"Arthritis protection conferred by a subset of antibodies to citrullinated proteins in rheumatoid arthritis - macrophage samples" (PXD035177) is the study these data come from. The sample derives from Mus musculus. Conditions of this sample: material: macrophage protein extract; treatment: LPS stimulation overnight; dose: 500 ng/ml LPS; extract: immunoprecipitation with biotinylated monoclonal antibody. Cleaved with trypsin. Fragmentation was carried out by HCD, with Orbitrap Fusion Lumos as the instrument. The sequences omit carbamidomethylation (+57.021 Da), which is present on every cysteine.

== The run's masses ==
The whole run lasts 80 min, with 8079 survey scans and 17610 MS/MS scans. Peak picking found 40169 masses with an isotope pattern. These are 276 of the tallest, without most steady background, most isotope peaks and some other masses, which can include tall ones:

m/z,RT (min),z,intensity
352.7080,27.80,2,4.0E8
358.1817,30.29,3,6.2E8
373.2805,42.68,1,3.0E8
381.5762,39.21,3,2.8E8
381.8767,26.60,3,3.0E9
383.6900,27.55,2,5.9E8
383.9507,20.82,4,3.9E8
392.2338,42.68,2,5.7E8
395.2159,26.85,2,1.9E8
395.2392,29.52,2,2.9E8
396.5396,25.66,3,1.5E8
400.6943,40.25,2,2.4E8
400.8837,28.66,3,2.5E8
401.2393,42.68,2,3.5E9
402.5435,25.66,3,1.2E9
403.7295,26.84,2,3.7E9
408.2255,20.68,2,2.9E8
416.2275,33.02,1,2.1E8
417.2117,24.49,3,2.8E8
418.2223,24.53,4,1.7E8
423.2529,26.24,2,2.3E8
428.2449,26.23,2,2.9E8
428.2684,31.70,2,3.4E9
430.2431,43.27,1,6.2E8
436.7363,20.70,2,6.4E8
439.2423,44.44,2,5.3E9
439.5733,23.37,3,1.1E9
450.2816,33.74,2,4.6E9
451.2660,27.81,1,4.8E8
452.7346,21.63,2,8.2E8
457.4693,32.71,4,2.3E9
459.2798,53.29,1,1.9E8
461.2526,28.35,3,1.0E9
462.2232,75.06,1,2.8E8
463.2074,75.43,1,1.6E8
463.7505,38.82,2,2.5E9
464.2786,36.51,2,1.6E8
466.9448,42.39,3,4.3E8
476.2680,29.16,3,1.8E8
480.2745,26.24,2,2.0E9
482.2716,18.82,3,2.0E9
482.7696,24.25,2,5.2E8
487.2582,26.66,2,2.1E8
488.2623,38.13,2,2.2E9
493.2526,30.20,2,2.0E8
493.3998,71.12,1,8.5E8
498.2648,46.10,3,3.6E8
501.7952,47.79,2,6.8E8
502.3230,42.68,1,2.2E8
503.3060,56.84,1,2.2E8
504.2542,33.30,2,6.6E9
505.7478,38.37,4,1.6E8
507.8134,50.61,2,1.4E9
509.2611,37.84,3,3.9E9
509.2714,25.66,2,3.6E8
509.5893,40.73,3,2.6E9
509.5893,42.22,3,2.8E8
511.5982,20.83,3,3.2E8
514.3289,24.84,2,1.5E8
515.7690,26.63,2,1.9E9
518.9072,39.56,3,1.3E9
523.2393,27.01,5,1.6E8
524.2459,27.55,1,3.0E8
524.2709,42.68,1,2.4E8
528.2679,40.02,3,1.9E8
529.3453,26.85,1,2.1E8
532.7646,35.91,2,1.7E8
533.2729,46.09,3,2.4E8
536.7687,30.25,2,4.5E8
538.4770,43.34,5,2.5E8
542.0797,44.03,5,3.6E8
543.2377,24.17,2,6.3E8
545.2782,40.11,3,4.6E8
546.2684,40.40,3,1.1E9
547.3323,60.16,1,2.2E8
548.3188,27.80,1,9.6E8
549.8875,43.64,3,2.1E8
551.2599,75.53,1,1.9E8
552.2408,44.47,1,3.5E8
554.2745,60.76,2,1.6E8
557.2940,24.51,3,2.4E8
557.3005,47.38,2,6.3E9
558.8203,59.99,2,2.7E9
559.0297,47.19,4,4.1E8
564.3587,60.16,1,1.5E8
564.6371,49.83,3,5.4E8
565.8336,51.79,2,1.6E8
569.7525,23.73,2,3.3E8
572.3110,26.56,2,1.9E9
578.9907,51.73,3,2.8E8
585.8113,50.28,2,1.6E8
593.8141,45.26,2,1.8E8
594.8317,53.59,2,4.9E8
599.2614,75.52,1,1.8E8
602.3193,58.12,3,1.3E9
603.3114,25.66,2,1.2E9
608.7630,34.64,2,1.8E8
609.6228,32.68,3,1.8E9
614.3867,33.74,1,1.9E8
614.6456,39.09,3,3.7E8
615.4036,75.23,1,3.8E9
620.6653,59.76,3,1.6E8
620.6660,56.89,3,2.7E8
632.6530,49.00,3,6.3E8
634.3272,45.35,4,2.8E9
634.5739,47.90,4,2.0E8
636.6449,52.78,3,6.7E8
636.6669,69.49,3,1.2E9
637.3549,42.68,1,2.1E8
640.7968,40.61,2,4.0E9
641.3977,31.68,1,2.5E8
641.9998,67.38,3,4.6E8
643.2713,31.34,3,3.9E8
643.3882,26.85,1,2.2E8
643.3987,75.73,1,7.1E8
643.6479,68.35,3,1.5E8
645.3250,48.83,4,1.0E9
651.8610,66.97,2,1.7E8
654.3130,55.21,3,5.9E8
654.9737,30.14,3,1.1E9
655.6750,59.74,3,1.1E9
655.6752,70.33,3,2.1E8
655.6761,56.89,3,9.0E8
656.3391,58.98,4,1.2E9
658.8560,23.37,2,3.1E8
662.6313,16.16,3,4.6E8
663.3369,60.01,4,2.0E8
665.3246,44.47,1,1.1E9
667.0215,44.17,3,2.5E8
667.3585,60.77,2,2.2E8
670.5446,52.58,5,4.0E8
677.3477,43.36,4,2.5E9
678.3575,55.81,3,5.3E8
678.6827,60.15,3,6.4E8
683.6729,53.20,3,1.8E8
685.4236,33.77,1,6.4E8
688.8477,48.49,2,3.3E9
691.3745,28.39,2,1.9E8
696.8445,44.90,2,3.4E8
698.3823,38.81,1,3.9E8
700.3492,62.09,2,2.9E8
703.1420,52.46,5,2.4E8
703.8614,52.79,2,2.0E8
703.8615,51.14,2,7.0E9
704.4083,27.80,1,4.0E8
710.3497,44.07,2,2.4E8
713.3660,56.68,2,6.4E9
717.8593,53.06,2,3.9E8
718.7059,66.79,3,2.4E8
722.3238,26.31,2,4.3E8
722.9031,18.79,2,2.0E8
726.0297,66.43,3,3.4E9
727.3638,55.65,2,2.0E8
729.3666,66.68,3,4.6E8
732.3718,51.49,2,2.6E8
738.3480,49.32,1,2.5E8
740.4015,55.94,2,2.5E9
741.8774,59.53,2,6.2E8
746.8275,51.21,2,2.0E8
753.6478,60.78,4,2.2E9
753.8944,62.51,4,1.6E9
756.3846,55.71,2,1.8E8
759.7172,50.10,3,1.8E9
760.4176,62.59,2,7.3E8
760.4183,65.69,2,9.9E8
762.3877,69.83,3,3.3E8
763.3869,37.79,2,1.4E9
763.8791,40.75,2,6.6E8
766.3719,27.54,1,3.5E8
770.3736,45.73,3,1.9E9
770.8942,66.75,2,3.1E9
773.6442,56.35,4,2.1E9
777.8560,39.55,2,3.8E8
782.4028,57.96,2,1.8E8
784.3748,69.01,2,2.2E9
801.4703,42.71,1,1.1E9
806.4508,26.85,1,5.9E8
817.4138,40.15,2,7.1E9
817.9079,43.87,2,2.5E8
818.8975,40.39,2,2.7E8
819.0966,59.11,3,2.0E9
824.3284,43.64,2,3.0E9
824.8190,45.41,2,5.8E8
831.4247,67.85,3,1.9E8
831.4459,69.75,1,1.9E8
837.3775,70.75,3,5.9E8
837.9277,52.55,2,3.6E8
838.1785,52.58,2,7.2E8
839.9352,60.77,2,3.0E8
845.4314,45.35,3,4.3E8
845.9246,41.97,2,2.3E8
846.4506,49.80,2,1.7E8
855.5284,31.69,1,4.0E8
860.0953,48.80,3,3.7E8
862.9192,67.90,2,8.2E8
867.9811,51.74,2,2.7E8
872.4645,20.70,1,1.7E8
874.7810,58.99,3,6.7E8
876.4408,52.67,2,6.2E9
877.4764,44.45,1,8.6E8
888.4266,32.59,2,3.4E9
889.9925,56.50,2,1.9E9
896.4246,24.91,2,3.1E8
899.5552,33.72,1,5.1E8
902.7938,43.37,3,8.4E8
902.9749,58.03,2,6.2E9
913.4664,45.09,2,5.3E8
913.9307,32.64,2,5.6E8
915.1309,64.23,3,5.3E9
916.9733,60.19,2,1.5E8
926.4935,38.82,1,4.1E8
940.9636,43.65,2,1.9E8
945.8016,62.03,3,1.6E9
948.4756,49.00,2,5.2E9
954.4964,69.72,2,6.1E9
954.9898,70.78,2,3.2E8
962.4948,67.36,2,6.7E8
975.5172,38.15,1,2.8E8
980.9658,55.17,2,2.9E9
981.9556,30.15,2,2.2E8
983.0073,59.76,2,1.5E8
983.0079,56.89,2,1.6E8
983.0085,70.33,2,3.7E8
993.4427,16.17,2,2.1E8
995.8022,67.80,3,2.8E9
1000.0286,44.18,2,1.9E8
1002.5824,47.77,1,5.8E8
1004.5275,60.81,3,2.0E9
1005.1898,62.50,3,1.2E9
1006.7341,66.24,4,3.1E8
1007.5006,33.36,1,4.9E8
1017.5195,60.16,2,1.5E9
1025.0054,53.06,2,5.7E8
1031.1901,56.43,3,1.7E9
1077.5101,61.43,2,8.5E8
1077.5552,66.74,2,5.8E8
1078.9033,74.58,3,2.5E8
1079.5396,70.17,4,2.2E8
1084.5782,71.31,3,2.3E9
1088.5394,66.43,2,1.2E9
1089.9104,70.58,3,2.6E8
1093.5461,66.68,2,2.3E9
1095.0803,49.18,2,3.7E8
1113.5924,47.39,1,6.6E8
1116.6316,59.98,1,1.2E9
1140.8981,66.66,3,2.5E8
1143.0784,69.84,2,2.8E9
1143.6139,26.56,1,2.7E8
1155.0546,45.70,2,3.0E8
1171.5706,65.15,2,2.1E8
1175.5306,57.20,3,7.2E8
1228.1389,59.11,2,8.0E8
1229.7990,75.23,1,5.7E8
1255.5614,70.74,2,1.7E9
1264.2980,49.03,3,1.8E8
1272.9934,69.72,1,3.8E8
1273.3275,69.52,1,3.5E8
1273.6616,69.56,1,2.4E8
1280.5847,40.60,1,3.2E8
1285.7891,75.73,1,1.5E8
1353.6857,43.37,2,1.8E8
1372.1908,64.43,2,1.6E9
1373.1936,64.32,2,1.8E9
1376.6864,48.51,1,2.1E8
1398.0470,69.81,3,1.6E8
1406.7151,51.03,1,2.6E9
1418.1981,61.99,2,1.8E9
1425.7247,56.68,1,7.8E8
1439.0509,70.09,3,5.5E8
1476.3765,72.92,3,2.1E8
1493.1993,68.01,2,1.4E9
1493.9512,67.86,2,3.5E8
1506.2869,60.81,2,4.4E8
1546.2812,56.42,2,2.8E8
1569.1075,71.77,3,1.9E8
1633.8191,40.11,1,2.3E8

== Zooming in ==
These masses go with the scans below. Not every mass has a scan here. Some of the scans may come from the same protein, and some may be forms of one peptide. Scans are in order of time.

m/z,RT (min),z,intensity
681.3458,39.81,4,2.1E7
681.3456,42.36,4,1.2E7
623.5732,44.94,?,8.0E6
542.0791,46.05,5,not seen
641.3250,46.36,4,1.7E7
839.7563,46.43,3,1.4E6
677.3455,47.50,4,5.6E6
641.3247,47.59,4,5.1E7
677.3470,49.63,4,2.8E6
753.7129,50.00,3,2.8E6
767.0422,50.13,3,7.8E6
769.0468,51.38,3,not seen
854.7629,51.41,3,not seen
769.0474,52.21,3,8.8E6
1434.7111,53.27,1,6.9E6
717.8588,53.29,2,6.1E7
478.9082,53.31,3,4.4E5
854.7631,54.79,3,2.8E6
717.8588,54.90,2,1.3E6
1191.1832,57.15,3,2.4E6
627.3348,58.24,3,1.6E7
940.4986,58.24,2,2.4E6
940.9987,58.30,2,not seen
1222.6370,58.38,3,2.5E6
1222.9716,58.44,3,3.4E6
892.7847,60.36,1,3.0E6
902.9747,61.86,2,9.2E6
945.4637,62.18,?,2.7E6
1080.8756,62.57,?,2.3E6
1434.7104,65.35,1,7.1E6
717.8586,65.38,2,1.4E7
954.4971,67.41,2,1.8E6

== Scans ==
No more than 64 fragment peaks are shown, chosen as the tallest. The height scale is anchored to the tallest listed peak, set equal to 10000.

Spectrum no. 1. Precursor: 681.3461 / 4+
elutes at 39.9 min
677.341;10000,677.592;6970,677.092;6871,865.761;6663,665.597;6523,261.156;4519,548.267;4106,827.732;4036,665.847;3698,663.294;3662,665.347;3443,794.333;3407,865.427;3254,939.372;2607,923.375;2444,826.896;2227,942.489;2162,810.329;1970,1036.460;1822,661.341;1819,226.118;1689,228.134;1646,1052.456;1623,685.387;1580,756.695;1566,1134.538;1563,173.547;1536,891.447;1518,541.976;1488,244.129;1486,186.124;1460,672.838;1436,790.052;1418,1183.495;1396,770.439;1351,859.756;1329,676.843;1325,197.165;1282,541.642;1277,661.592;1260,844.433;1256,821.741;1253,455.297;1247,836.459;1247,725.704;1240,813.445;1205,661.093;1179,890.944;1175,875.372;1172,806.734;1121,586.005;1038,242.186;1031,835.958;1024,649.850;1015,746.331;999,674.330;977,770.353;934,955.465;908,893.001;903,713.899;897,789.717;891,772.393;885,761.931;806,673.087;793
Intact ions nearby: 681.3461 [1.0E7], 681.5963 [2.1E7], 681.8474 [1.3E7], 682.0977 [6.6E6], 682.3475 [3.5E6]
Peaks accounted for: y2 261.156, y5 548.267, y6 663.294, y7 810.329, y8 939.372, y9 1052.456, y22(3+) 865.427, b14(2+) 835.958, b18(3+) 725.704, y2-17 244.129, y7-64 746.331, y8-64 875.372, prec-64(4+) 665.347, prec-18(4+) 676.843, prec-17(4+) 677.092, prec-64(4+) isotope 665.597, prec-64(4+) 2nd isotope 665.847, prec-17(4+) isotope 677.341, prec-17(4+) 2nd isotope 677.592, b14(2+) isotope 836.459, y22(3+) isotope 865.761
Call: KVNVVEQEKIDKLM[Oxidation]IEM[Oxidation]DGTENK
Confidence in the match: 0.90
Source protein: Alpha-enolase (Eno1, P17182)

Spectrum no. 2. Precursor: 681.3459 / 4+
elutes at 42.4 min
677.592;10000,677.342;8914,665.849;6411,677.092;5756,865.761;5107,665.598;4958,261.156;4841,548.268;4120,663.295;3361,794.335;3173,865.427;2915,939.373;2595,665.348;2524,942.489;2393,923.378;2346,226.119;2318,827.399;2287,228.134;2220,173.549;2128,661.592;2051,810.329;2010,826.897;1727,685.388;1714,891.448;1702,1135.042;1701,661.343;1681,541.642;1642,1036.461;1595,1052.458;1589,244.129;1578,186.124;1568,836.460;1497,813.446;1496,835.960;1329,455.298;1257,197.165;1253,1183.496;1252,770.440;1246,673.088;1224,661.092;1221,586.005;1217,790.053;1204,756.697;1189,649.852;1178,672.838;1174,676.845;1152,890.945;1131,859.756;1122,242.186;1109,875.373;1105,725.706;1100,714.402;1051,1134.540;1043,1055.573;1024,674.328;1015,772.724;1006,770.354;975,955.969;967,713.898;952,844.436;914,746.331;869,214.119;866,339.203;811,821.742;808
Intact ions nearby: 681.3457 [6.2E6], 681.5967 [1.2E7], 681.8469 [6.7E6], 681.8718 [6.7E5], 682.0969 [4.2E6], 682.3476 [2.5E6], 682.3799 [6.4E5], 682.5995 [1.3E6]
Same precursor as scan 1, but 2 min later. Shared peaks include that scan's b18(3+), y2, y5, y6, y7, y8, y9 and y22(3+).
Peaks accounted for: y2 261.156, y5 548.268, y6 663.295, y7 810.329, y8 939.373, y9 1052.458, y22(3+) 865.427, b14(2+) 835.960, b18(3+) 725.706, y2-17 244.129, y7-64 746.331, y8-64 875.373, prec-64(4+) 665.348, prec-18(4+) 676.845, prec-17(4+) 677.092, prec-64(4+) isotope 665.598, prec-64(4+) 2nd isotope 665.849, prec-17(4+) isotope 677.342, prec-17(4+) 2nd isotope 677.592, b14(2+) isotope 836.460, y22(3+) isotope 865.761
Call: KVNVVEQEKIDKLM[Oxidation]IEM[Oxidation]DGTENK
Confidence in the match: 0.90
Source protein: Alpha-enolase (Eno1, P17182)

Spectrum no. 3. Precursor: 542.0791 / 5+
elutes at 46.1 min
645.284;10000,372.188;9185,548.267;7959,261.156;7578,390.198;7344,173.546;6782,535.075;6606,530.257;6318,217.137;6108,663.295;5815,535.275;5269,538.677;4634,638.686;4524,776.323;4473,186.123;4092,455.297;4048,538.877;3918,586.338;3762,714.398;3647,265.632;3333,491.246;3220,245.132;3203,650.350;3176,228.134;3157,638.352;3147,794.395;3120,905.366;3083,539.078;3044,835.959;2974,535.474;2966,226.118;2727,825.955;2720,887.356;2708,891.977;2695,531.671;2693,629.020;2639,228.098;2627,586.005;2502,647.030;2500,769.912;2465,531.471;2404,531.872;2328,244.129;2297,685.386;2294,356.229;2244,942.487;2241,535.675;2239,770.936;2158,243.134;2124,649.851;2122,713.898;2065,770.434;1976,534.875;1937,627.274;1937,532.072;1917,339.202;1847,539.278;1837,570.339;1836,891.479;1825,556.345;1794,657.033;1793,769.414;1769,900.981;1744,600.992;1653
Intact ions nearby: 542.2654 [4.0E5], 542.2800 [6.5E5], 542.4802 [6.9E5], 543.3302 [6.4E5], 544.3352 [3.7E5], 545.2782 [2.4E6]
Relative to scan 2, this peptide measures about 16.00 Da lighter. The peaks in common include that scan's b14(2+), y2, y5 and y6.
Peaks accounted for: y2 261.156, y3 390.198, y4 491.246, y5 548.267, y6 663.295, b14(2+) 835.959, b16(3+) 638.352, y2-17 244.129, y3-18 372.188, y5-18 530.257, y5-18(2+) 265.632, y6-18 645.284, y7-18 776.323, y8-18 905.366, prec-17(5+) 538.677, prec-17(5+) isotope 538.877, prec-17(5+) 2nd isotope 539.078, prec-17(5+) 3rd isotope 539.278, b16(3+) isotope 638.686
Call: KVNVVEQEKIDKLM[Oxidation]IEMDGTENK
Confidence in the match: 0.90
Source protein: Alpha-enolase (Eno1, P17182)

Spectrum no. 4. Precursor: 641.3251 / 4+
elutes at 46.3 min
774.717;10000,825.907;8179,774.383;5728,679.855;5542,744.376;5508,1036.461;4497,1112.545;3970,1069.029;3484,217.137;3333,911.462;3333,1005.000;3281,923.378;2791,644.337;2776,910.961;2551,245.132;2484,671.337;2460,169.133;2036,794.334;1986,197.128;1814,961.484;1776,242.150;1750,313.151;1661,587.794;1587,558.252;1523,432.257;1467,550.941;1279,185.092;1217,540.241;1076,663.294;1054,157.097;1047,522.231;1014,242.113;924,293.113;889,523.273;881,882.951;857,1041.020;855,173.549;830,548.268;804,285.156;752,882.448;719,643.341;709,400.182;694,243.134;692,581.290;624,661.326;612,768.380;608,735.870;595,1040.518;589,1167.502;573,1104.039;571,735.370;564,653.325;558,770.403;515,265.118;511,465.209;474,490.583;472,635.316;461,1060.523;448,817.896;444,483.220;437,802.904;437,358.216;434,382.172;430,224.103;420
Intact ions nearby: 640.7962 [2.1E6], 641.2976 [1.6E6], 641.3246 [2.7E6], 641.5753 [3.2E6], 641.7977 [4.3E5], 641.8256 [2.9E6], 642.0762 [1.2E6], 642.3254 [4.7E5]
Peaks accounted for: y3 432.257, y5 661.326, y8(2+) 523.273, y9(2+) 587.794, y10(2+) 644.337, y11(2+) 679.855, y12(2+) 744.376, y13(2+) 825.907, y13(3+) 550.941, y14(2+) 882.448, y15(2+) 910.961, y16(2+) 961.484, y17(2+) 1005.000, y18(2+) 1040.518, y19(2+) 1069.029, y20(2+) 1112.545, y21(3+) 774.383, b3 242.150, y11-17(2+) 671.337, y12-18(2+) 735.370, y12-17(2+) 735.870, y19-17(2+) 1060.523, y20-17(2+) 1104.039, int PS-28 157.097, int VP-28 169.133, int PS 185.092, int VP 197.128, int PSG-18 224.103, int PSG 242.113, int LE 243.134, int YE-28 265.118, int YE 293.113, int PSGA 313.151, int PSGAS 400.182, y21(3+) isotope 774.717, y14(2+) isotope 882.951, y15(2+) isotope 911.462, y18(2+) isotope 1041.020
Call: AAVPSGASTGIYEALELRDNDKT[Formyl]R
Confidence in the match: 0.55
Also possible: AAVPSGASTGIYEALELRDNDK[Formyl]TR 0.35
The fragments leave the site open.
Source protein: Alpha-enolase (Eno1, P17182)

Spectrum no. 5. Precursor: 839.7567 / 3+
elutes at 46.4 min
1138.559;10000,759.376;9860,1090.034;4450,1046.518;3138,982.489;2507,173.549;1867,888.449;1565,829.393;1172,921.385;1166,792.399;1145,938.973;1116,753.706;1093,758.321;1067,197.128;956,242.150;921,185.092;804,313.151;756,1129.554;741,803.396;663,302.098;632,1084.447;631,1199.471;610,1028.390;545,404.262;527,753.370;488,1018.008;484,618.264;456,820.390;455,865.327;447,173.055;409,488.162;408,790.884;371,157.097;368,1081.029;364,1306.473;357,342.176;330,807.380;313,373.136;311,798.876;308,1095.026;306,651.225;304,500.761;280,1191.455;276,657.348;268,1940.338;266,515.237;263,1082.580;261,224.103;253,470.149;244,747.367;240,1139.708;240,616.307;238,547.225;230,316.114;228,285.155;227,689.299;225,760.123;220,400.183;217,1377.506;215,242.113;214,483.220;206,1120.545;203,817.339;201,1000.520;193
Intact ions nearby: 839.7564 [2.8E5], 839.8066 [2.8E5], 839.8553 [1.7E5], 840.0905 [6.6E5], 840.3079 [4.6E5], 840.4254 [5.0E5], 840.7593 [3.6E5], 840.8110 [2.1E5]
Peaks accounted for: y3 404.262, y5 616.307, y8 1000.520, y8(2+) 500.761, y9 1129.554, y11(2+) 657.348, y13(2+) 803.396, y15(2+) 888.449, y16(2+) 938.973, y17(2+) 982.489, y18(2+) 1018.008, y19(2+) 1046.518, y20(2+) 1090.034, y21(2+) 1138.559, y21(3+) 759.376, y22(3+) 792.399, b3 242.150, y20-18(2+) 1081.029, int PS-28 157.097, int PS 185.092, int VP 197.128, int PSG-18 224.103, int PSG 242.113, int PSGA 313.151, int PSGAS 400.183
Call: AAVPSGASTGIYEALELRDN[Ammonia-loss]DKTR
Confidence in the match: 0.70
Source protein: Alpha-enolase (Eno1, P17182), if the peptide is right

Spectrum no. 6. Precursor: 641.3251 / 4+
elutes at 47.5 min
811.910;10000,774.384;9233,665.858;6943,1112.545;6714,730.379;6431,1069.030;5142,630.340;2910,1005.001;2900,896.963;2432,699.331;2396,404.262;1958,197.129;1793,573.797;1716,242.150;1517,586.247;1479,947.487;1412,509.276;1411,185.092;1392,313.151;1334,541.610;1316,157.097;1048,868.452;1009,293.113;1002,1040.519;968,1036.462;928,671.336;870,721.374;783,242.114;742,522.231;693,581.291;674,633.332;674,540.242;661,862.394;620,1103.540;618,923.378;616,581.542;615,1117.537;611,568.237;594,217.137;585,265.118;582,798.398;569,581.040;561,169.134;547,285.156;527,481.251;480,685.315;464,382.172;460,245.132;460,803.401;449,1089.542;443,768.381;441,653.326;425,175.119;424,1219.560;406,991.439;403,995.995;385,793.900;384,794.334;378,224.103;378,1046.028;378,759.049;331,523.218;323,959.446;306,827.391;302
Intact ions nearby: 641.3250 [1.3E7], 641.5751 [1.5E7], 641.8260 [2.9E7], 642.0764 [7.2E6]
Peaks accounted for: y1 175.119, y3 404.262, y5 633.332, y8(2+) 509.276, y9(2+) 573.797, y10(2+) 630.340, y11(2+) 665.858, y12(2+) 730.379, y13(2+) 811.910, y13(3+) 541.610, y14(2+) 868.452, y15(2+) 896.963, y16(2+) 947.487, y17(2+) 1005.001, y18(2+) 1040.519, y19(2+) 1069.030, y20(2+) 1112.545, y21(3+) 774.384, y21(4+) 581.040, b3 242.150, b10 827.391, b12 1103.540, y12-18(2+) 721.374, y13-17(2+) 803.401, y17-18(2+) 995.995, int PS-28 157.097, int VP-28 169.134, int PS 185.092, int VP 197.129, int PSG-18 224.103, int PSG 242.114, int YE-28 265.118, int YE 293.113, int PSGA 313.151, y21(4+) isotope 581.291, y21(4+) 2nd isotope 581.542
Call: AAVPSGAS[Formyl]TGIYEALELRDNDKTR
Confidence in the match: 0.85
Source protein: Alpha-enolase (Eno1, P17182)

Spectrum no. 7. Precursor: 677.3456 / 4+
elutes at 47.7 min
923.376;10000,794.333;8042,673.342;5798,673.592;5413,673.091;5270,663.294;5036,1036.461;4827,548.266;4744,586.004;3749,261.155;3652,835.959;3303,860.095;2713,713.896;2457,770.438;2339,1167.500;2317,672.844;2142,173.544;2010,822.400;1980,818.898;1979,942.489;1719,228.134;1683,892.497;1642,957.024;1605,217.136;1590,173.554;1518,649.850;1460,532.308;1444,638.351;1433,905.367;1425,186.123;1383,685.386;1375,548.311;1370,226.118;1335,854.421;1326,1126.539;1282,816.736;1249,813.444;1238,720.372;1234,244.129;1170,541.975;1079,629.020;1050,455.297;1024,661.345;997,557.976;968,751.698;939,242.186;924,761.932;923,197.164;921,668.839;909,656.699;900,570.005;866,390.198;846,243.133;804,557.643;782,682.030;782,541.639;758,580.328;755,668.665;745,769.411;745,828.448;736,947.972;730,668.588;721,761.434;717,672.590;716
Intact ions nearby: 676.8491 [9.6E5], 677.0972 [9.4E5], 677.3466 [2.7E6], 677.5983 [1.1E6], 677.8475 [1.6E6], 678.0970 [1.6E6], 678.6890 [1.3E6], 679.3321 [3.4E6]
Same neutral mass as scan 3, in a different charge state, but 2 min later. Shared peaks include that scan's b14(2+), b16(3+), y2, y3, y5 and y6.
Peaks accounted for: y2 261.155, y3 390.198, y5 548.266, y6 663.294, y7 794.333, y8 923.376, y9 1036.461, y22(3+) 860.095, b14(2+) 835.959, b14(3+) 557.643, b15(2+) 892.497, b16(2+) 957.024, b16(3+) 638.351, b17(3+) 682.030, b18(3+) 720.372, y2-17 244.129, y8-18 905.367, prec-64(4+) 661.345, prec-18(4+) 672.844, prec-17(4+) 673.091, int KI 242.186, int IE 243.133, b14(3+) isotope 557.976, prec-17(4+) isotope 673.342, prec-17(4+) 2nd isotope 673.592
Call: KVNVVEQEKIDKLM[Oxidation]IEMDGTENK
Confidence in the match: 0.90
Source protein: Alpha-enolase (Eno1, P17182)

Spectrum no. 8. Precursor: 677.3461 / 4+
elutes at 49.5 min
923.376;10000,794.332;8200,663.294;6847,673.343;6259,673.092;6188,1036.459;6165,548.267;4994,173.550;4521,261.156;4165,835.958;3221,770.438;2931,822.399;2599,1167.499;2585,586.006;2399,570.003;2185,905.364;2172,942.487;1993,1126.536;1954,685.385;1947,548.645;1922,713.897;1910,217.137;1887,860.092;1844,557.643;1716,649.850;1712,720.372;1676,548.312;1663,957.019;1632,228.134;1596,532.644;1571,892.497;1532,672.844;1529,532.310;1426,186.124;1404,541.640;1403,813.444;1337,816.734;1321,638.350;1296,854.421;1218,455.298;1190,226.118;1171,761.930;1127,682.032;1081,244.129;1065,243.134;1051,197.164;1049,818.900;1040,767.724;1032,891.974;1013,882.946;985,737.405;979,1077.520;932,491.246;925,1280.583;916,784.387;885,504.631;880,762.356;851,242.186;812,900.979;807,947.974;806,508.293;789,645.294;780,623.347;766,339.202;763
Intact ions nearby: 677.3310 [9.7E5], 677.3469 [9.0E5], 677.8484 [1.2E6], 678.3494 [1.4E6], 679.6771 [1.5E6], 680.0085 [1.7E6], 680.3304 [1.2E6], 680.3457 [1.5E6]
Same precursor as scan 7, but 2 min later. The peaks in common include scan 7's b18(3+), y2, y5, y6, y7, y8, y9 and y22(3+).
Peaks accounted for: y2 261.156, y4 491.246, y5 548.267, y6 663.294, y7 794.332, y8 923.376, y9 1036.459, y22(3+) 860.092, b14(2+) 835.958, b14(3+) 557.643, b15(2+) 892.497, b16(2+) 957.019, b16(3+) 638.350, b17(3+) 682.032, b18(3+) 720.372, y2-17 244.129, y8-18 905.364, prec-18(4+) 672.844, prec-17(4+) 673.092, int KI 242.186, int IE 243.134, prec-17(4+) isotope 673.343
Call: KVNVVEQEKIDKLM[Oxidation]IEMDGTENK
Confidence in the match: 0.90
Source protein: Alpha-enolase (Eno1, P17182)

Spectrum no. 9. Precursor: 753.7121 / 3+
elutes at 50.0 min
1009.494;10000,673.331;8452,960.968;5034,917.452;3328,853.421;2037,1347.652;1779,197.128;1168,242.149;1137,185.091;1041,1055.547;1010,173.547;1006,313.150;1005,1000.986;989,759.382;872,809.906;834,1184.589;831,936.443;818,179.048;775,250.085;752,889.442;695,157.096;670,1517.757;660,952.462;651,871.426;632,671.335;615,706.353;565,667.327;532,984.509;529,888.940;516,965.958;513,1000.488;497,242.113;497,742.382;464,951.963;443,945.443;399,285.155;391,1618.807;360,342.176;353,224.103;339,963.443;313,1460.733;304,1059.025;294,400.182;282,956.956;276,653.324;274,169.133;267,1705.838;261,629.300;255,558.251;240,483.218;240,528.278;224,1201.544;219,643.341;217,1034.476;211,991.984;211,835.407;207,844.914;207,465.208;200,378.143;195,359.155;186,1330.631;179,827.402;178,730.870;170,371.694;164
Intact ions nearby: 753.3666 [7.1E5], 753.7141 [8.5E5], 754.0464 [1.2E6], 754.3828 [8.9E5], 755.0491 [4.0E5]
Compared with scan 6, the neutral mass is about 303.16 Da lighter. Recurring here: scan 6's b3. Moved by the same mass, divided by the ion's charge: that scan's y17(2+) to 853.421 (y15(2+) here), y18(2+) to 888.940 (y16(2+) here), y19(2+) to 917.452 (y17(2+) here), y20(2+) to 960.968 (y18(2+) here), y21(3+) to 673.331 (y19(3+) here).
Peaks accounted for: y5 629.300, y6(2+) 371.694, y7 871.426, y8 984.509, y9 1055.547, y9(2+) 528.278, y10 1184.589, y11 1347.652, y12 1460.733, y12(2+) 730.870, y13(2+) 759.382, y14 1618.807, y14(2+) 809.906, y15 1705.838, y15(2+) 853.421, y16(2+) 888.940, y17(2+) 917.452, y18(2+) 960.968, y19(2+) 1009.494, y19(3+) 673.331, y20(2+) 1059.025, y20(3+) 706.353, b3 242.149, b16 1517.757, y3-17 359.155, y11-17 1330.631, y15-17(2+) 844.914, y18-18(2+) 951.963, y18-17(2+) 952.462, y19-18(2+) 1000.488, y19-17(2+) 1000.986, int PS-28 157.096, int VP-28 169.133, int PS 185.091, int VP 197.128, int PSG-18 224.103, int PSG 242.113, int PSGA 313.150, int PSGAS 400.182, y16(2+) isotope 889.442
Call: AAVPSGASTGIYEALELRD[Dehydrated]NDK
Confidence in the match: 0.70
Also possible: AAVPSGASTGIYEALELRDND[Dehydrated]K 0.15
The fragments leave the site open.
Source protein: Alpha-enolase (Eno1, P17182)

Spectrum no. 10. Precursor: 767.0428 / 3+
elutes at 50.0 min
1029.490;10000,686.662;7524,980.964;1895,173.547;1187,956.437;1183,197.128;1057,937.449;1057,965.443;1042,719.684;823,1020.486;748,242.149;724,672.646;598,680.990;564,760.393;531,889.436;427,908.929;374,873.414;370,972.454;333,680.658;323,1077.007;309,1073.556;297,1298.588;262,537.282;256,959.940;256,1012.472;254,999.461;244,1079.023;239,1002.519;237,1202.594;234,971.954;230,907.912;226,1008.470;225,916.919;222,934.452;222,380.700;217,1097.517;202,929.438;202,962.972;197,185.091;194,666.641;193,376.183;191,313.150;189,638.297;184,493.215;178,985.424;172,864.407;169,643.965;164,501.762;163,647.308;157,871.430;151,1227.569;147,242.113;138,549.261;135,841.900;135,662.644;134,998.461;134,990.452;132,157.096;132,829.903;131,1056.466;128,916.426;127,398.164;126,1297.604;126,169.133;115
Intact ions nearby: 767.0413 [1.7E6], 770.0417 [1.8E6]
Peaks accounted for: none
Call: unidentified

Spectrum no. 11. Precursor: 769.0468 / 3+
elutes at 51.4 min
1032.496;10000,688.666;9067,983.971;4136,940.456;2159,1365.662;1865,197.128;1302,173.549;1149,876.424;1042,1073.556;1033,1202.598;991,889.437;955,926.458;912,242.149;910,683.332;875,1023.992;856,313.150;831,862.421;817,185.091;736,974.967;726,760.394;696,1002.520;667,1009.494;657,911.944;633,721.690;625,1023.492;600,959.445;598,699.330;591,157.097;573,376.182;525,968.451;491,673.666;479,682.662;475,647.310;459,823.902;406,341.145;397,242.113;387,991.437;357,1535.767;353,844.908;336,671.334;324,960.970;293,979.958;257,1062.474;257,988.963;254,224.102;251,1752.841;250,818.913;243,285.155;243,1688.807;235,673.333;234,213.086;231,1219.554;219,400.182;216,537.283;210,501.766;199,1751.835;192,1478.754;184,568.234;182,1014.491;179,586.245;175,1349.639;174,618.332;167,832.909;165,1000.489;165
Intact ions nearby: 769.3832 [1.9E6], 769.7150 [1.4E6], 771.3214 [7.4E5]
Relative to scan 6, the neutral mass is about 257.15 Da lighter. Recurring here: that scan's b3. Moved by the same mass, divided by the ion's charge: that scan's y5 to 376.182 (y3 here), y10(2+) to 501.766 (y8(2+) here), y11(2+) to 537.283 (y9(2+) here), y13(2+) to 683.332 (y11(2+) here), y16(2+) to 818.913 (y14(2+) here).
Peaks accounted for: y3 376.182, y5 647.310, y6 760.394, y7 889.437, y8 1002.520, y8(2+) 501.766, y9 1073.556, y9(2+) 537.283, y10 1202.598, y11 1365.662, y11(2+) 683.332, y12 1478.754, y13 1535.767, y14(2+) 818.913, y15 1751.835, y15(2+) 876.424, y16(2+) 911.944, y18(2+) 983.971, y19(2+) 1032.496, y19(3+) 688.666, y20(3+) 721.690, b3 242.149, y18-18(2+) 974.967, y19-18(2+) 1023.492, y19-17(2+) 1023.992, int PS-28 157.097, int PS 185.091, int VP 197.128, int PSG-18 224.102, int PSG 242.113, int PSGA 313.150, y15 isotope 1752.841
Call: AAVPSGAS[Formyl]TGIYEALELRDNDK
Confidence in the match: 0.50
Also possible: AAVPSGAST[Formyl]GIYEALELRDNDK 0.40
The fragments leave the site open.
Source protein: Alpha-enolase (Eno1, P17182)

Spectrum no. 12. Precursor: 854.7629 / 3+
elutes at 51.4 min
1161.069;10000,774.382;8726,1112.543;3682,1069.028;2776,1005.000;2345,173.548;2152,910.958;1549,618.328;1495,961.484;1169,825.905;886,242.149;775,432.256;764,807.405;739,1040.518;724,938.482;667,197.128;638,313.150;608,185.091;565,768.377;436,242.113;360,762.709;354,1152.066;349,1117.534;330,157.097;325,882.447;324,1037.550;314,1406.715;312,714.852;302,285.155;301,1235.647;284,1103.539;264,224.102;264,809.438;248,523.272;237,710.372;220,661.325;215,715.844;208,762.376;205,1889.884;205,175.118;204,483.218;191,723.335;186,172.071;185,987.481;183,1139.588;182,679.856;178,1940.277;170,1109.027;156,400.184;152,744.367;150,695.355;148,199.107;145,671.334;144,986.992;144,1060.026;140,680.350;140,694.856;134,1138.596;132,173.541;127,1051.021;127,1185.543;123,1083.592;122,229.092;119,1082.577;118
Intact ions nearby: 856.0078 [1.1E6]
Same neutral mass as scan 6, in a different charge state, but 4 min later. A modification may sit on another residue here, which would move the fragments between the two sites. The peaks in common include that scan's b3, y1, y17(2+), y18(2+), y19(2+), y20(2+) and y21(3+).
Peaks accounted for: y1 175.118, y3 432.256, y5 661.325, y8(2+) 523.272, y11(2+) 679.856, y13(2+) 825.905, y14(2+) 882.447, y15(2+) 910.958, y16(2+) 961.484, y17(2+) 1005.000, y18(2+) 1040.518, y19(2+) 1069.028, y20(2+) 1112.543, y21(2+) 1161.069, y21(3+) 774.382, y22(3+) 807.405, b3 242.149, y11-17(2+) 671.334, y19-18(2+) 1060.026, y20-18(2+) 1103.539, y21-18(2+) 1152.066, int PS-28 157.097, int PS 185.091, int VP 197.128, int PSG-18 224.102, int PSG 242.113, int PSGA 313.150, int PSGAS 400.184
Call: AAVPSGASTGIYEALELRDNDKT[Formyl]R
Confidence in the match: 0.70
Also possible: AAVPSGASTGIYEALELRDNDK[Formyl]TR 0.15
The fragments leave the site open.
Source protein: Alpha-enolase (Eno1, P17182)

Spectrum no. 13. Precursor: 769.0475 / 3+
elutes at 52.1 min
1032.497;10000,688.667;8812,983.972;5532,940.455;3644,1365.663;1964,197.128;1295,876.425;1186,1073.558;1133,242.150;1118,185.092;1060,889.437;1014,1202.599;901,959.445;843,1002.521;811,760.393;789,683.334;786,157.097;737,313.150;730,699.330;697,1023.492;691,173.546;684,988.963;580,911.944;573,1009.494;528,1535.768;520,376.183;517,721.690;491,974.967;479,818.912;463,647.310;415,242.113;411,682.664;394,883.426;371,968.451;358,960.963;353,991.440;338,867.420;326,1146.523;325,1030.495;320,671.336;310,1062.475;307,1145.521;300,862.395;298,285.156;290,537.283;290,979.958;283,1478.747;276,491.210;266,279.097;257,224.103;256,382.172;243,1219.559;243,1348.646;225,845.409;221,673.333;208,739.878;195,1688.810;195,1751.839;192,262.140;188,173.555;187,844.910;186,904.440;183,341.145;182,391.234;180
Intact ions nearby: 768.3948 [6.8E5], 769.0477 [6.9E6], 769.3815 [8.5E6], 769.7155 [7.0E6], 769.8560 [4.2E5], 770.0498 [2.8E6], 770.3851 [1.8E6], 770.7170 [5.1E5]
Compared with scan 6, the neutral mass is about 257.15 Da lighter. Shared peaks include that scan's b3. Shifted by that mass, divided by the ion's charge: scan 6's y5 to 376.183 (y3 here), y11(2+) to 537.283 (y9(2+) here), y13(2+) to 683.334 (y11(2+) here), y14(2+) to 739.878 (y12(2+) here), y16(2+) to 818.912 (y14(2+) here).
Peaks accounted for: y2 262.140, y3 376.183, y4 491.210, y5 647.310, y6 760.393, y7 889.437, y8 1002.521, y9 1073.558, y9(2+) 537.283, y10 1202.599, y11 1365.663, y11(2+) 683.334, y12 1478.747, y12(2+) 739.878, y13 1535.768, y14(2+) 818.912, y15 1751.839, y15(2+) 876.425, y16(2+) 911.944, y18(2+) 983.972, y19(2+) 1032.497, y19(3+) 688.667, y20(3+) 721.690, b3 242.150, y11-17 1348.646, y15-18(2+) 867.420, y18-18(2+) 974.967, y19-18(2+) 1023.492, int PS-28 157.097, int PS 185.092, int VP 197.128, int PSG-18 224.103, int PSG 242.113, int PSGA 313.150
Call: AAVPSGAS[Formyl]TGIYEALELRDNDK
Confidence in the match: 0.85
Source protein: Alpha-enolase (Eno1, P17182)

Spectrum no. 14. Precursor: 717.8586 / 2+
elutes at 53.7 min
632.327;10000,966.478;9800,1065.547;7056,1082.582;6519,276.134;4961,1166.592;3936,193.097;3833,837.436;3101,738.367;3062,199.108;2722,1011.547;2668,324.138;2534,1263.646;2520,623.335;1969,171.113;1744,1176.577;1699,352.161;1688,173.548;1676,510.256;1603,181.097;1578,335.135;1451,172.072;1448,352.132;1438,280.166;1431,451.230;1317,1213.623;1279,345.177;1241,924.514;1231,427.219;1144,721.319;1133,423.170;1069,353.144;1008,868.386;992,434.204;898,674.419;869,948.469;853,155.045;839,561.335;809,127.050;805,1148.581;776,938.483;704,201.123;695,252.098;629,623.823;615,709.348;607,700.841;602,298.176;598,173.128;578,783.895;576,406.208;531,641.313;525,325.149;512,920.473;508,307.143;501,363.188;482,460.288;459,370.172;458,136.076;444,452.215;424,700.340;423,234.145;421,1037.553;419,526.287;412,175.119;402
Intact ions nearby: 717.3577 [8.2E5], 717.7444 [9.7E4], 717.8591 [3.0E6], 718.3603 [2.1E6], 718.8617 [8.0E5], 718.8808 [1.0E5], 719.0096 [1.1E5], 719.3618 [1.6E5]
Peaks accounted for: y4 510.256, y5 623.335, y6 738.367, y7 837.436, y8 966.478, y9 1065.547, y10 1166.592, y11 1263.646, y11(2+) 632.327, b2 172.072, b4 370.172, y2-17 201.123, y8-18 948.469, y10-18 1148.581, b2-17 155.045, b3-17 252.098, b4-18 352.161, b4-17 353.144, b5-18 451.230, b5-17 452.215, prec-17(2+) 709.348, int PT-28 171.113, int PT-18 181.097, int PT 199.108, int PTV-18 280.166, int PTV 298.176, int PTVE 427.219, int PTVEV 526.287, int PTVEVD 641.313, immonium Y 136.076
Call: GNPTVEVDLYT[Formyl]AK
Confidence in the match: 0.85
Source protein: Alpha-enolase (Eno1, P17182) (or a close relative)

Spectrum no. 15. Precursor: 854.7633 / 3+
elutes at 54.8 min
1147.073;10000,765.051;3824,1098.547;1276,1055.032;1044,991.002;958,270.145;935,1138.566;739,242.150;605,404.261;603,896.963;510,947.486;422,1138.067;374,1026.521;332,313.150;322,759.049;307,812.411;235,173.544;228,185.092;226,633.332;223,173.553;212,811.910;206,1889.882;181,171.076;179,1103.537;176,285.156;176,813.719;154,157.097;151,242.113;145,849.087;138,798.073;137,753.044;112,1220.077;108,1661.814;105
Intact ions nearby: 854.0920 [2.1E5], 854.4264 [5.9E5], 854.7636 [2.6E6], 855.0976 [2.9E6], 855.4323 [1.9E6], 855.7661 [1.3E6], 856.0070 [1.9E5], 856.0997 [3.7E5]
Same neutral mass as scan 6, at another charge, but 7 min later. A modification may sit on another residue here, which would move the fragments between the two sites. The peaks in common include scan 6's b12, y3, y5, y13(2+), y15(2+) and y16(2+).
Peaks accounted for: y3 404.261, y5 633.332, y13(2+) 811.910, y15(2+) 896.963, y16(2+) 947.486, y17(2+) 991.002, y18(2+) 1026.521, y19(2+) 1055.032, y20(2+) 1098.547, y21(2+) 1147.073, y21(3+) 765.051, y22(3+) 798.073, b2 171.076, b3 270.145, b12 1103.537, y21-18(2+) 1138.067, y21-17(2+) 1138.566, a3 242.150, prec-17(3+) 849.087, int PS-28 157.097, int PS 185.092, int PSG 242.113, int PSGA 313.150, y13(2+) isotope 812.411
Call: [Formyl]-AAVPSGASTGIYEALELRDNDKTR
Confidence in the match: 0.80
Source protein: Alpha-enolase (Eno1, P17182), if the peptide is right

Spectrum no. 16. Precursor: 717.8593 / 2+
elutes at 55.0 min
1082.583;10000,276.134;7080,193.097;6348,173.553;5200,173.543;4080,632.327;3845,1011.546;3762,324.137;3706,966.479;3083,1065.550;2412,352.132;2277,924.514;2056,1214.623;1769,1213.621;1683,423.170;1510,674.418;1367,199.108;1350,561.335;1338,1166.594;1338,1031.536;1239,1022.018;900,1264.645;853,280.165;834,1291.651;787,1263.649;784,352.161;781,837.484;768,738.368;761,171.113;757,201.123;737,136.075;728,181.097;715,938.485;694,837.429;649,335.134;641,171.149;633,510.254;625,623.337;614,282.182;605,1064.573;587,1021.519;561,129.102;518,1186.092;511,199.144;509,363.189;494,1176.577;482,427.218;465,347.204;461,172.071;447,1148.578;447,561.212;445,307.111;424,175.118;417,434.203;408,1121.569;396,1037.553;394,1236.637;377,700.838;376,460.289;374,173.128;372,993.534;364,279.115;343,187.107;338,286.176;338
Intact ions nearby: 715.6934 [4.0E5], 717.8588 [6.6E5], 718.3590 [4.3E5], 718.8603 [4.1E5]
Same precursor as scan 14. Shared peaks include scan 14's y5, y6, y7, y8, y9, y10, y11 and y11(2+).
Peaks accounted for: y4 510.254, y5 623.337, y6 738.368, y7 837.429, y8 966.479, y9 1065.550, y10 1166.594, y11 1263.649, y11(2+) 632.327, b2 172.071, y1-18 129.102, y2-17 201.123, y10-18 1148.578, b4-18 352.161, immonium Y 136.075, y11 isotope 1264.645
Call: GNPTVEVDLYT[Formyl]AK
Confidence in the match: 0.85
Source protein: Alpha-enolase (Eno1, P17182) (or a close relative)

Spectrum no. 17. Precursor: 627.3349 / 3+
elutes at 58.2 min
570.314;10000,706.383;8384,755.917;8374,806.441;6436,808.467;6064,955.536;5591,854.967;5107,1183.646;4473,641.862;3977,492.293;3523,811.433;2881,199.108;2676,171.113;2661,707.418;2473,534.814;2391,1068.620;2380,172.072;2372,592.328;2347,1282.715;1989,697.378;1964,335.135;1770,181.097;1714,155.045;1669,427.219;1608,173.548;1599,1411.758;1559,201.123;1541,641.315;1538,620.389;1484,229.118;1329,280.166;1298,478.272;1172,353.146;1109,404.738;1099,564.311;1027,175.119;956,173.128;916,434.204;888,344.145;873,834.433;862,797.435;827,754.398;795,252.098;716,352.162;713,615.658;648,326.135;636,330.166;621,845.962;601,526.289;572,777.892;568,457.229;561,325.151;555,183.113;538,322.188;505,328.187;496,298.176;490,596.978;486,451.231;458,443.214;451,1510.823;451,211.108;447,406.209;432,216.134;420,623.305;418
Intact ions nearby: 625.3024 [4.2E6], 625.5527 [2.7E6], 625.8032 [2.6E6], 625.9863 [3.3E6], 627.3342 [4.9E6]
Compared with scan 16, the neutral mass is about 445.28 Da heavier. Shared peaks include scan 16's b2. Moved by the same mass: that scan's y4 to 955.536 (y8 here), y5 to 1068.620 (y9 here), y6 to 1183.646 (y10 here), y7 to 1282.715 (y11 here), y8 to 1411.758 (y12 here).
Peaks accounted for: y1 175.119, y2 322.188, y4 492.293, y5 620.389, y8 955.536, y8(2+) 478.272, y9 1068.620, y9(2+) 534.814, y10 1183.646, y10(2+) 592.328, y11 1282.715, y11(2+) 641.862, y12 1411.758, y12(2+) 706.383, y13 1510.823, y13(2+) 755.917, y14(2+) 806.441, y15(2+) 854.967, y15(3+) 570.314, b2 172.072, y12-18(2+) 697.378, y14-18(2+) 797.435, y15-18(2+) 845.962, b2-17 155.045, b3-17 252.098, b4-18 352.162, b4-17 353.146, b5-18 451.231, int GL 171.113, int TV-28 173.128, int PT-18 181.097, int TV-18 183.113, int PT 199.108, int TV 201.123, int VE-18 211.108, int VE 229.118, int PTV-18 280.166, int PTV 298.176, int EVD-18 326.135, int VEV 328.187, int TVE 330.166, int EVD 344.145, int PTVE 427.219, int VEVD 443.214, int EVDL 457.229, int PTVEV 526.289, int PTVEVD 641.315
Call: GNPTVEVDLYTAKGLFR
Confidence in the match: 0.99
Source protein: Alpha-enolase (Eno1, P17182) (or a close relative)

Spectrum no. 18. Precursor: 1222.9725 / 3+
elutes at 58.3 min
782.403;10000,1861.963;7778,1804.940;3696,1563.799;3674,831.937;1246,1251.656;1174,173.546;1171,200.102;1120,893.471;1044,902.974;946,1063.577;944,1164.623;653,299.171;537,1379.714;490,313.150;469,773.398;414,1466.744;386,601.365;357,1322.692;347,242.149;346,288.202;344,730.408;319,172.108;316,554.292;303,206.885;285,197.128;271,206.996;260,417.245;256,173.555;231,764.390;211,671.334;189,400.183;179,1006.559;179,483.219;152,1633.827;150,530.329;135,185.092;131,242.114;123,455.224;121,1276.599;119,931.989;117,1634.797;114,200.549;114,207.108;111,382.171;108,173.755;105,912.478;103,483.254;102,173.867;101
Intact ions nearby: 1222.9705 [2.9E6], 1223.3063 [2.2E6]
Peaks accounted for: y2 288.202, y3 417.245, y4 530.329, y5 601.365, y6 730.408, y7 893.471, y8 1006.559, y9 1063.577, y10 1164.623, y11 1251.656, y12 1322.692, y13 1379.714, y14 1466.744, y15 1563.799, y15(2+) 782.403, y16(2+) 831.937, y18 1804.940, y18(2+) 902.974, b17(2+) 931.989, y15-18(2+) 773.398, a3 242.114, int PS 185.092, int VP 197.128, int AAV 242.149, int PSGA 313.150, int PSGAS 400.183
Call: GN[Deamidated]PTVEVDLYTAKGLFRAAVPSGASTGIYEALELR
Confidence in the match: 0.85
Source protein: Alpha-enolase (Eno1, P17182) (or a close relative)

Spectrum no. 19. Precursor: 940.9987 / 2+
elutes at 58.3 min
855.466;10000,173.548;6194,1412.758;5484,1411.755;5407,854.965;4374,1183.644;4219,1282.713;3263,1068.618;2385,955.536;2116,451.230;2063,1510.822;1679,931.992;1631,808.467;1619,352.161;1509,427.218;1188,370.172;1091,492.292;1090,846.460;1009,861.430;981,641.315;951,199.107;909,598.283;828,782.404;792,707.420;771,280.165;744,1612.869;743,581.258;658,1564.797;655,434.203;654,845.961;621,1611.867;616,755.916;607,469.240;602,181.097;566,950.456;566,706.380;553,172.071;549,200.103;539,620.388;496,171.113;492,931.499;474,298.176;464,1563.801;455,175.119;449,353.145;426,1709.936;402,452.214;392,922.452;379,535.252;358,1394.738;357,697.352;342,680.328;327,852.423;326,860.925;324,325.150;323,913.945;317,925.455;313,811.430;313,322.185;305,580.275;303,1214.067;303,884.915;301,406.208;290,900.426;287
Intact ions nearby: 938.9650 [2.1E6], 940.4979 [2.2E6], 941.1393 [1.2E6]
Peaks accounted for: y1 175.119, y2 322.185, y4 492.292, y5 620.388, y8 955.536, y9 1068.618, y10 1183.644, y11 1282.713, y12 1411.755, y12(2+) 706.380, y13 1510.822, y13(2+) 755.916, y14 1611.867, y15(2+) 854.965, b2 172.071, b4 370.172, b5 469.240, b6 598.283, b7 697.352, b9 925.455, y12-17 1394.738, y15-18(2+) 845.961, y15-17(2+) 846.460, b4-18 352.161, b4-17 353.145, b5-18 451.230, b5-17 452.214, b6-18 580.275, b6-17 581.258, b7-17 680.328, prec-18(2+) 931.499, prec-17(2+) 931.992, int GL 171.113, int PT-18 181.097, int PT 199.107, int PTV-18 280.165, int PTV 298.176, int PTVE 427.218, int PTVEVD 641.315, y15(2+) isotope 855.466, y12 isotope 1412.758, y14 isotope 1612.869
Call: GNPTVEVDLYTAKGLFR with an M+1 precursor
Confidence in the match: 0.99
Source protein: Alpha-enolase (Eno1, P17182) (or a close relative)

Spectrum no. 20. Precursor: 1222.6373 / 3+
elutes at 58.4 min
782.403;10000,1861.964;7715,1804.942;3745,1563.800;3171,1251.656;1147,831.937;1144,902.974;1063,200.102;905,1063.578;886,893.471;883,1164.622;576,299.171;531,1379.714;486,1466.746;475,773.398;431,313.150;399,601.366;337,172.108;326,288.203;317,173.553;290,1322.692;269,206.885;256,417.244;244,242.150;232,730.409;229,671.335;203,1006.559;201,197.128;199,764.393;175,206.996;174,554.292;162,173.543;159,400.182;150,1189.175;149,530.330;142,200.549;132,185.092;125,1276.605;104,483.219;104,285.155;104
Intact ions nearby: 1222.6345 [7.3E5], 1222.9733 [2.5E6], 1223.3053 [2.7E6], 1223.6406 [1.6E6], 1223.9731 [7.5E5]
Relative to scan 18, this peptide measures about 1.01 Da lighter. Shared peaks include scan 18's y12, y13, y14, y15, y15(2+), y16(2+), y18 and y18(2+).
Peaks accounted for: y2 288.203, y3 417.244, y4 530.330, y5 601.366, y6 730.409, y7 893.471, y8 1006.559, y9 1063.578, y10 1164.622, y11 1251.656, y12 1322.692, y13 1379.714, y14 1466.746, y15 1563.800, y15(2+) 782.403, y16(2+) 831.937, y18 1804.942, y18(2+) 902.974, b17 1861.964, y15-18(2+) 773.398, int PS 185.092, int VP 197.128, int AAV 242.150, int NPT 313.150, int PSGAS 400.182
Call: GNPTVEVDLYTAKGLFRAAVPSGASTGIYEALELR
Confidence in the match: 0.90
Source protein: Alpha-enolase (Eno1, P17182) (or a close relative)

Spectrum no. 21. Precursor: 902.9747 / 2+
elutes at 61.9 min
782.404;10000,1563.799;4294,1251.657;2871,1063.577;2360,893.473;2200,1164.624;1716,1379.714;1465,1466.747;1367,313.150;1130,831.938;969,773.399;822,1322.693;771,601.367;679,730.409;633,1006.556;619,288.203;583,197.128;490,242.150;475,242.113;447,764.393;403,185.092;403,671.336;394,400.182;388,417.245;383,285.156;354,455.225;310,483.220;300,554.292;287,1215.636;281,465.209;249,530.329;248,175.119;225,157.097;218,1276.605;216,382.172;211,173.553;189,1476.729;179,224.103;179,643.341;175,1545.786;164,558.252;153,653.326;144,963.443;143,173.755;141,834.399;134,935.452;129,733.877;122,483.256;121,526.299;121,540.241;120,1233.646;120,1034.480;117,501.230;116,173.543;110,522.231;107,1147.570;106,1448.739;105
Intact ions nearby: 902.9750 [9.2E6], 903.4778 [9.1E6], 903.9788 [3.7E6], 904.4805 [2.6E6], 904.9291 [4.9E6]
Relative to scan 20, this peptide measures about 1860.96 Da lighter. Recurring here: that scan's y10, y11, y12, y13, y14, y15, y15(2+) and y16(2+).
Peaks accounted for: y1 175.119, y2 288.203, y3 417.245, y4 530.329, y5 601.367, y6 730.409, y7 893.473, y8 1006.556, y9 1063.577, y10 1164.624, y11 1251.657, y12 1322.693, y13 1379.714, y14 1466.747, y14(2+) 733.877, y15 1563.799, y15(2+) 782.404, y16(2+) 831.938, b3 242.150, b6 483.256, b7 554.292, y11-18 1233.646, y14-18 1448.739, y15-18 1545.786, y15-18(2+) 773.399, a7 526.299, int PS-28 157.097, int PS 185.092, int VP 197.128, int PSG-18 224.103, int PSG 242.113, int PSGA 313.150, int PSGAS 400.182, int PSGAST 501.230
Call: AAVPSGASTGIYEALELR
Confidence in the match: 0.99
Source protein: Alpha-enolase (Eno1, P17182) (or a close relative)

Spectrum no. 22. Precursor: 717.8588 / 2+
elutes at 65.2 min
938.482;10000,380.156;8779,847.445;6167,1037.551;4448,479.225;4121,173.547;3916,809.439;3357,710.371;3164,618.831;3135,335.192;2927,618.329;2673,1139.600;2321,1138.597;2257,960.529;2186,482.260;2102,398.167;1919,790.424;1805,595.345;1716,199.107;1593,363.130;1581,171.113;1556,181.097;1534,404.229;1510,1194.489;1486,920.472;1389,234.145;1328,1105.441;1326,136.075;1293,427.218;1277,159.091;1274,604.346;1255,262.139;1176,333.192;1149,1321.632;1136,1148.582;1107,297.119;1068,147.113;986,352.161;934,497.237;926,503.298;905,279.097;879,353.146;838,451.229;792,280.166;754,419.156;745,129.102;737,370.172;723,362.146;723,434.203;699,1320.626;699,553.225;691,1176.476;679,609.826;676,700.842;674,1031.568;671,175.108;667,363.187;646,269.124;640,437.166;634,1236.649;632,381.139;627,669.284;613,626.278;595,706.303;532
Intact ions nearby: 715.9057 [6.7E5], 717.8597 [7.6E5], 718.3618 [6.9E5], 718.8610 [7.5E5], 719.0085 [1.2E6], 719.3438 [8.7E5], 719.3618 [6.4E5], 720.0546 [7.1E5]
Peaks accounted for: y1 147.113, y4 482.260, y5 595.345, y6 710.371, y7 809.439, y8 938.482, y9 1037.551, y10 1138.597, y11(2+) 618.329, b3 297.119, b4 398.167, b5 497.237, b6 626.278, y1-18 129.102, y8-18 920.472, b4-18 380.156, b4-17 381.139, b5-18 479.225, a3 269.124, a4 370.172, int PT-28 171.113, int PT-18 181.097, int PT 199.107, int PTVE 427.218, immonium Y 136.075, y11(2+) isotope 618.831, y10 isotope 1139.600
Call: [Formyl]-GNPTVEVDLYTAK
Confidence in the match: 0.90
Source protein: Alpha-enolase (Eno1, P17182) (or a close relative)

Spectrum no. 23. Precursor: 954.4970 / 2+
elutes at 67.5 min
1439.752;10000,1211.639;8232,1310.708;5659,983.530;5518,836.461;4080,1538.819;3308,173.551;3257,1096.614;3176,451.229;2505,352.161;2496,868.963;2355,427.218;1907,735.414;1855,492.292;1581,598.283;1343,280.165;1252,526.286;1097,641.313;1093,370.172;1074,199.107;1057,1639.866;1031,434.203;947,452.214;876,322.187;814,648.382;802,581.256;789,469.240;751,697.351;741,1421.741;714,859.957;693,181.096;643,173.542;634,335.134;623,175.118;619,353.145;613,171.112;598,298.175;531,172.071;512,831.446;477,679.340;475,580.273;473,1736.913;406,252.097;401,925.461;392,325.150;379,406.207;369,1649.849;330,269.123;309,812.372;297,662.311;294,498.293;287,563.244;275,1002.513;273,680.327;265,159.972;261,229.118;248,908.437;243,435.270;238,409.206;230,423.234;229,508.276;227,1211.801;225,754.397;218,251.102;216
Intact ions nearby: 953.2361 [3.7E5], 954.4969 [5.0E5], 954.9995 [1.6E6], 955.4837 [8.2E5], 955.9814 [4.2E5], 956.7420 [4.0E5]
Against scan 17, this peptide measures about 28.00 Da heavier. The peaks in common include scan 17's b2, y1, y2 and y4. Moved by the same mass: scan 17's y5 to 648.382, y8 to 983.530, y9 to 1096.614, y10 to 1211.639, y11 to 1310.708.
Peaks accounted for: y1 175.118, y2 322.187, y3 435.270, y4 492.292, y5 648.382, y8 983.530, y9 1096.614, y10 1211.639, y11 1310.708, y12 1439.752, y13 1538.819, y14 1639.866, y15 1736.913, y15(2+) 868.963, b2 172.071, b3 269.123, b4 370.172, b5 469.240, b6 598.283, b7 697.351, b8 812.372, b9 925.461, y12-18 1421.741, y15-18(2+) 859.957, b3-17 252.097, b4-18 352.161, b4-17 353.145, b5-18 451.229, b5-17 452.214, b6-18 580.273, b6-17 581.256, b7-18 679.340, b7-17 680.327, b9-17 908.437, int GL 171.112, int PT-18 181.096, int PT 199.107, int VE 229.118, int PTV-18 280.165, int PTV 298.175, int PTVE 427.218, int PTVEV 526.286, int PTVEVD 641.313
Call: GNPTVEVDLYTAK[Formyl]GLFR
Confidence in the match: 0.90
Source protein: Alpha-enolase (Eno1, P17182) (or a close relative)

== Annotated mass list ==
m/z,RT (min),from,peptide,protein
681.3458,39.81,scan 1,KVNVVEQEKIDKLM[Oxidation]IEM[Oxidation]DGTENK,Eno1
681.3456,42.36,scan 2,KVNVVEQEKIDKLM[Oxidation]IEM[Oxidation]DGTENK,Eno1
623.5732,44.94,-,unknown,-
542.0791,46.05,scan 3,KVNVVEQEKIDKLM[Oxidation]IEMDGTENK,Eno1
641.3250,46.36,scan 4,AAVPSGASTGIYEALELRDNDKT[Formyl]R (site uncertain),Eno1
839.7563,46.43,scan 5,AAVPSGASTGIYEALELRDN[Ammonia-loss]DKTR (uncertain),"Eno1, if the peptide is right"
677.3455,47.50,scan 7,KVNVVEQEKIDKLM[Oxidation]IEMDGTENK,Eno1
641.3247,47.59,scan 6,AAVPSGAS[Formyl]TGIYEALELRDNDKTR,Eno1
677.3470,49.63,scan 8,KVNVVEQEKIDKLM[Oxidation]IEMDGTENK,Eno1
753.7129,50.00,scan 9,AAVPSGASTGIYEALELRD[Dehydrated]NDK (site uncertain),Eno1
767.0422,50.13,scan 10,unknown,-
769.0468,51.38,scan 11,AAVPSGAS[Formyl]TGIYEALELRDNDK (site uncertain),Eno1
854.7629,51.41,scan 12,AAVPSGASTGIYEALELRDNDKT[Formyl]R (site uncertain),Eno1
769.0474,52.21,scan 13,AAVPSGAS[Formyl]TGIYEALELRDNDK,Eno1
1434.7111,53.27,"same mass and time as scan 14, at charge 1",GNPTVEVDLYT[Formyl]AK,Eno1 (or a close relative)
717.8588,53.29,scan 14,GNPTVEVDLYT[Formyl]AK,Eno1 (or a close relative)
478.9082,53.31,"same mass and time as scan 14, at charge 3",GNPTVEVDLYT[Formyl]AK,Eno1 (or a close relative)
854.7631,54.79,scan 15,[Formyl]-AAVPSGASTGIYEALELRDNDKTR (uncertain),"Eno1, if the peptide is right"
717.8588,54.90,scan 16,GNPTVEVDLYT[Formyl]AK,Eno1 (or a close relative)
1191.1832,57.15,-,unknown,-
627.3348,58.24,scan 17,GNPTVEVDLYTAKGLFR,Eno1 (or a close relative)
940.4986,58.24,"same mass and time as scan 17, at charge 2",GNPTVEVDLYTAKGLFR,Eno1 (or a close relative)
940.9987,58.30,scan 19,GNPTVEVDLYTAKGLFR with an M+1 precursor,Eno1 (or a close relative)
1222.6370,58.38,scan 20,GNPTVEVDLYTAKGLFRAAVPSGASTGIYEALELR,Eno1 (or a close relative)
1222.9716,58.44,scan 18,GN[Deamidated]PTVEVDLYTAKGLFRAAVPSGASTGIYEALELR,Eno1 (or a close relative)
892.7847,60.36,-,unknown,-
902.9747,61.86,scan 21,AAVPSGASTGIYEALELR,Eno1 (or a close relative)
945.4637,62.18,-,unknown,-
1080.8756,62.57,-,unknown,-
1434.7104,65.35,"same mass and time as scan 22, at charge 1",[Formyl]-GNPTVEVDLYTAK,Eno1 (or a close relative)
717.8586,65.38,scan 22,[Formyl]-GNPTVEVDLYTAK,Eno1 (or a close relative)
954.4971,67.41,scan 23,GNPTVEVDLYTAK[Formyl]GLFR,Eno1 (or a close relative)

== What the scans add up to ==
- Scans 1, 2, 3, 4, 6, 7, 8, 9, 11, 12, 13, 14, 16, 17, 18, 19, 20, 21, 22 and 23: 7 peptides of Alpha-enolase (Eno1, P17182). These scans cover residues 16-56 and 81-103 of its 434 residues. 4 of the peptides could also come from a close relative. Scans 5 and 15 may belong here too.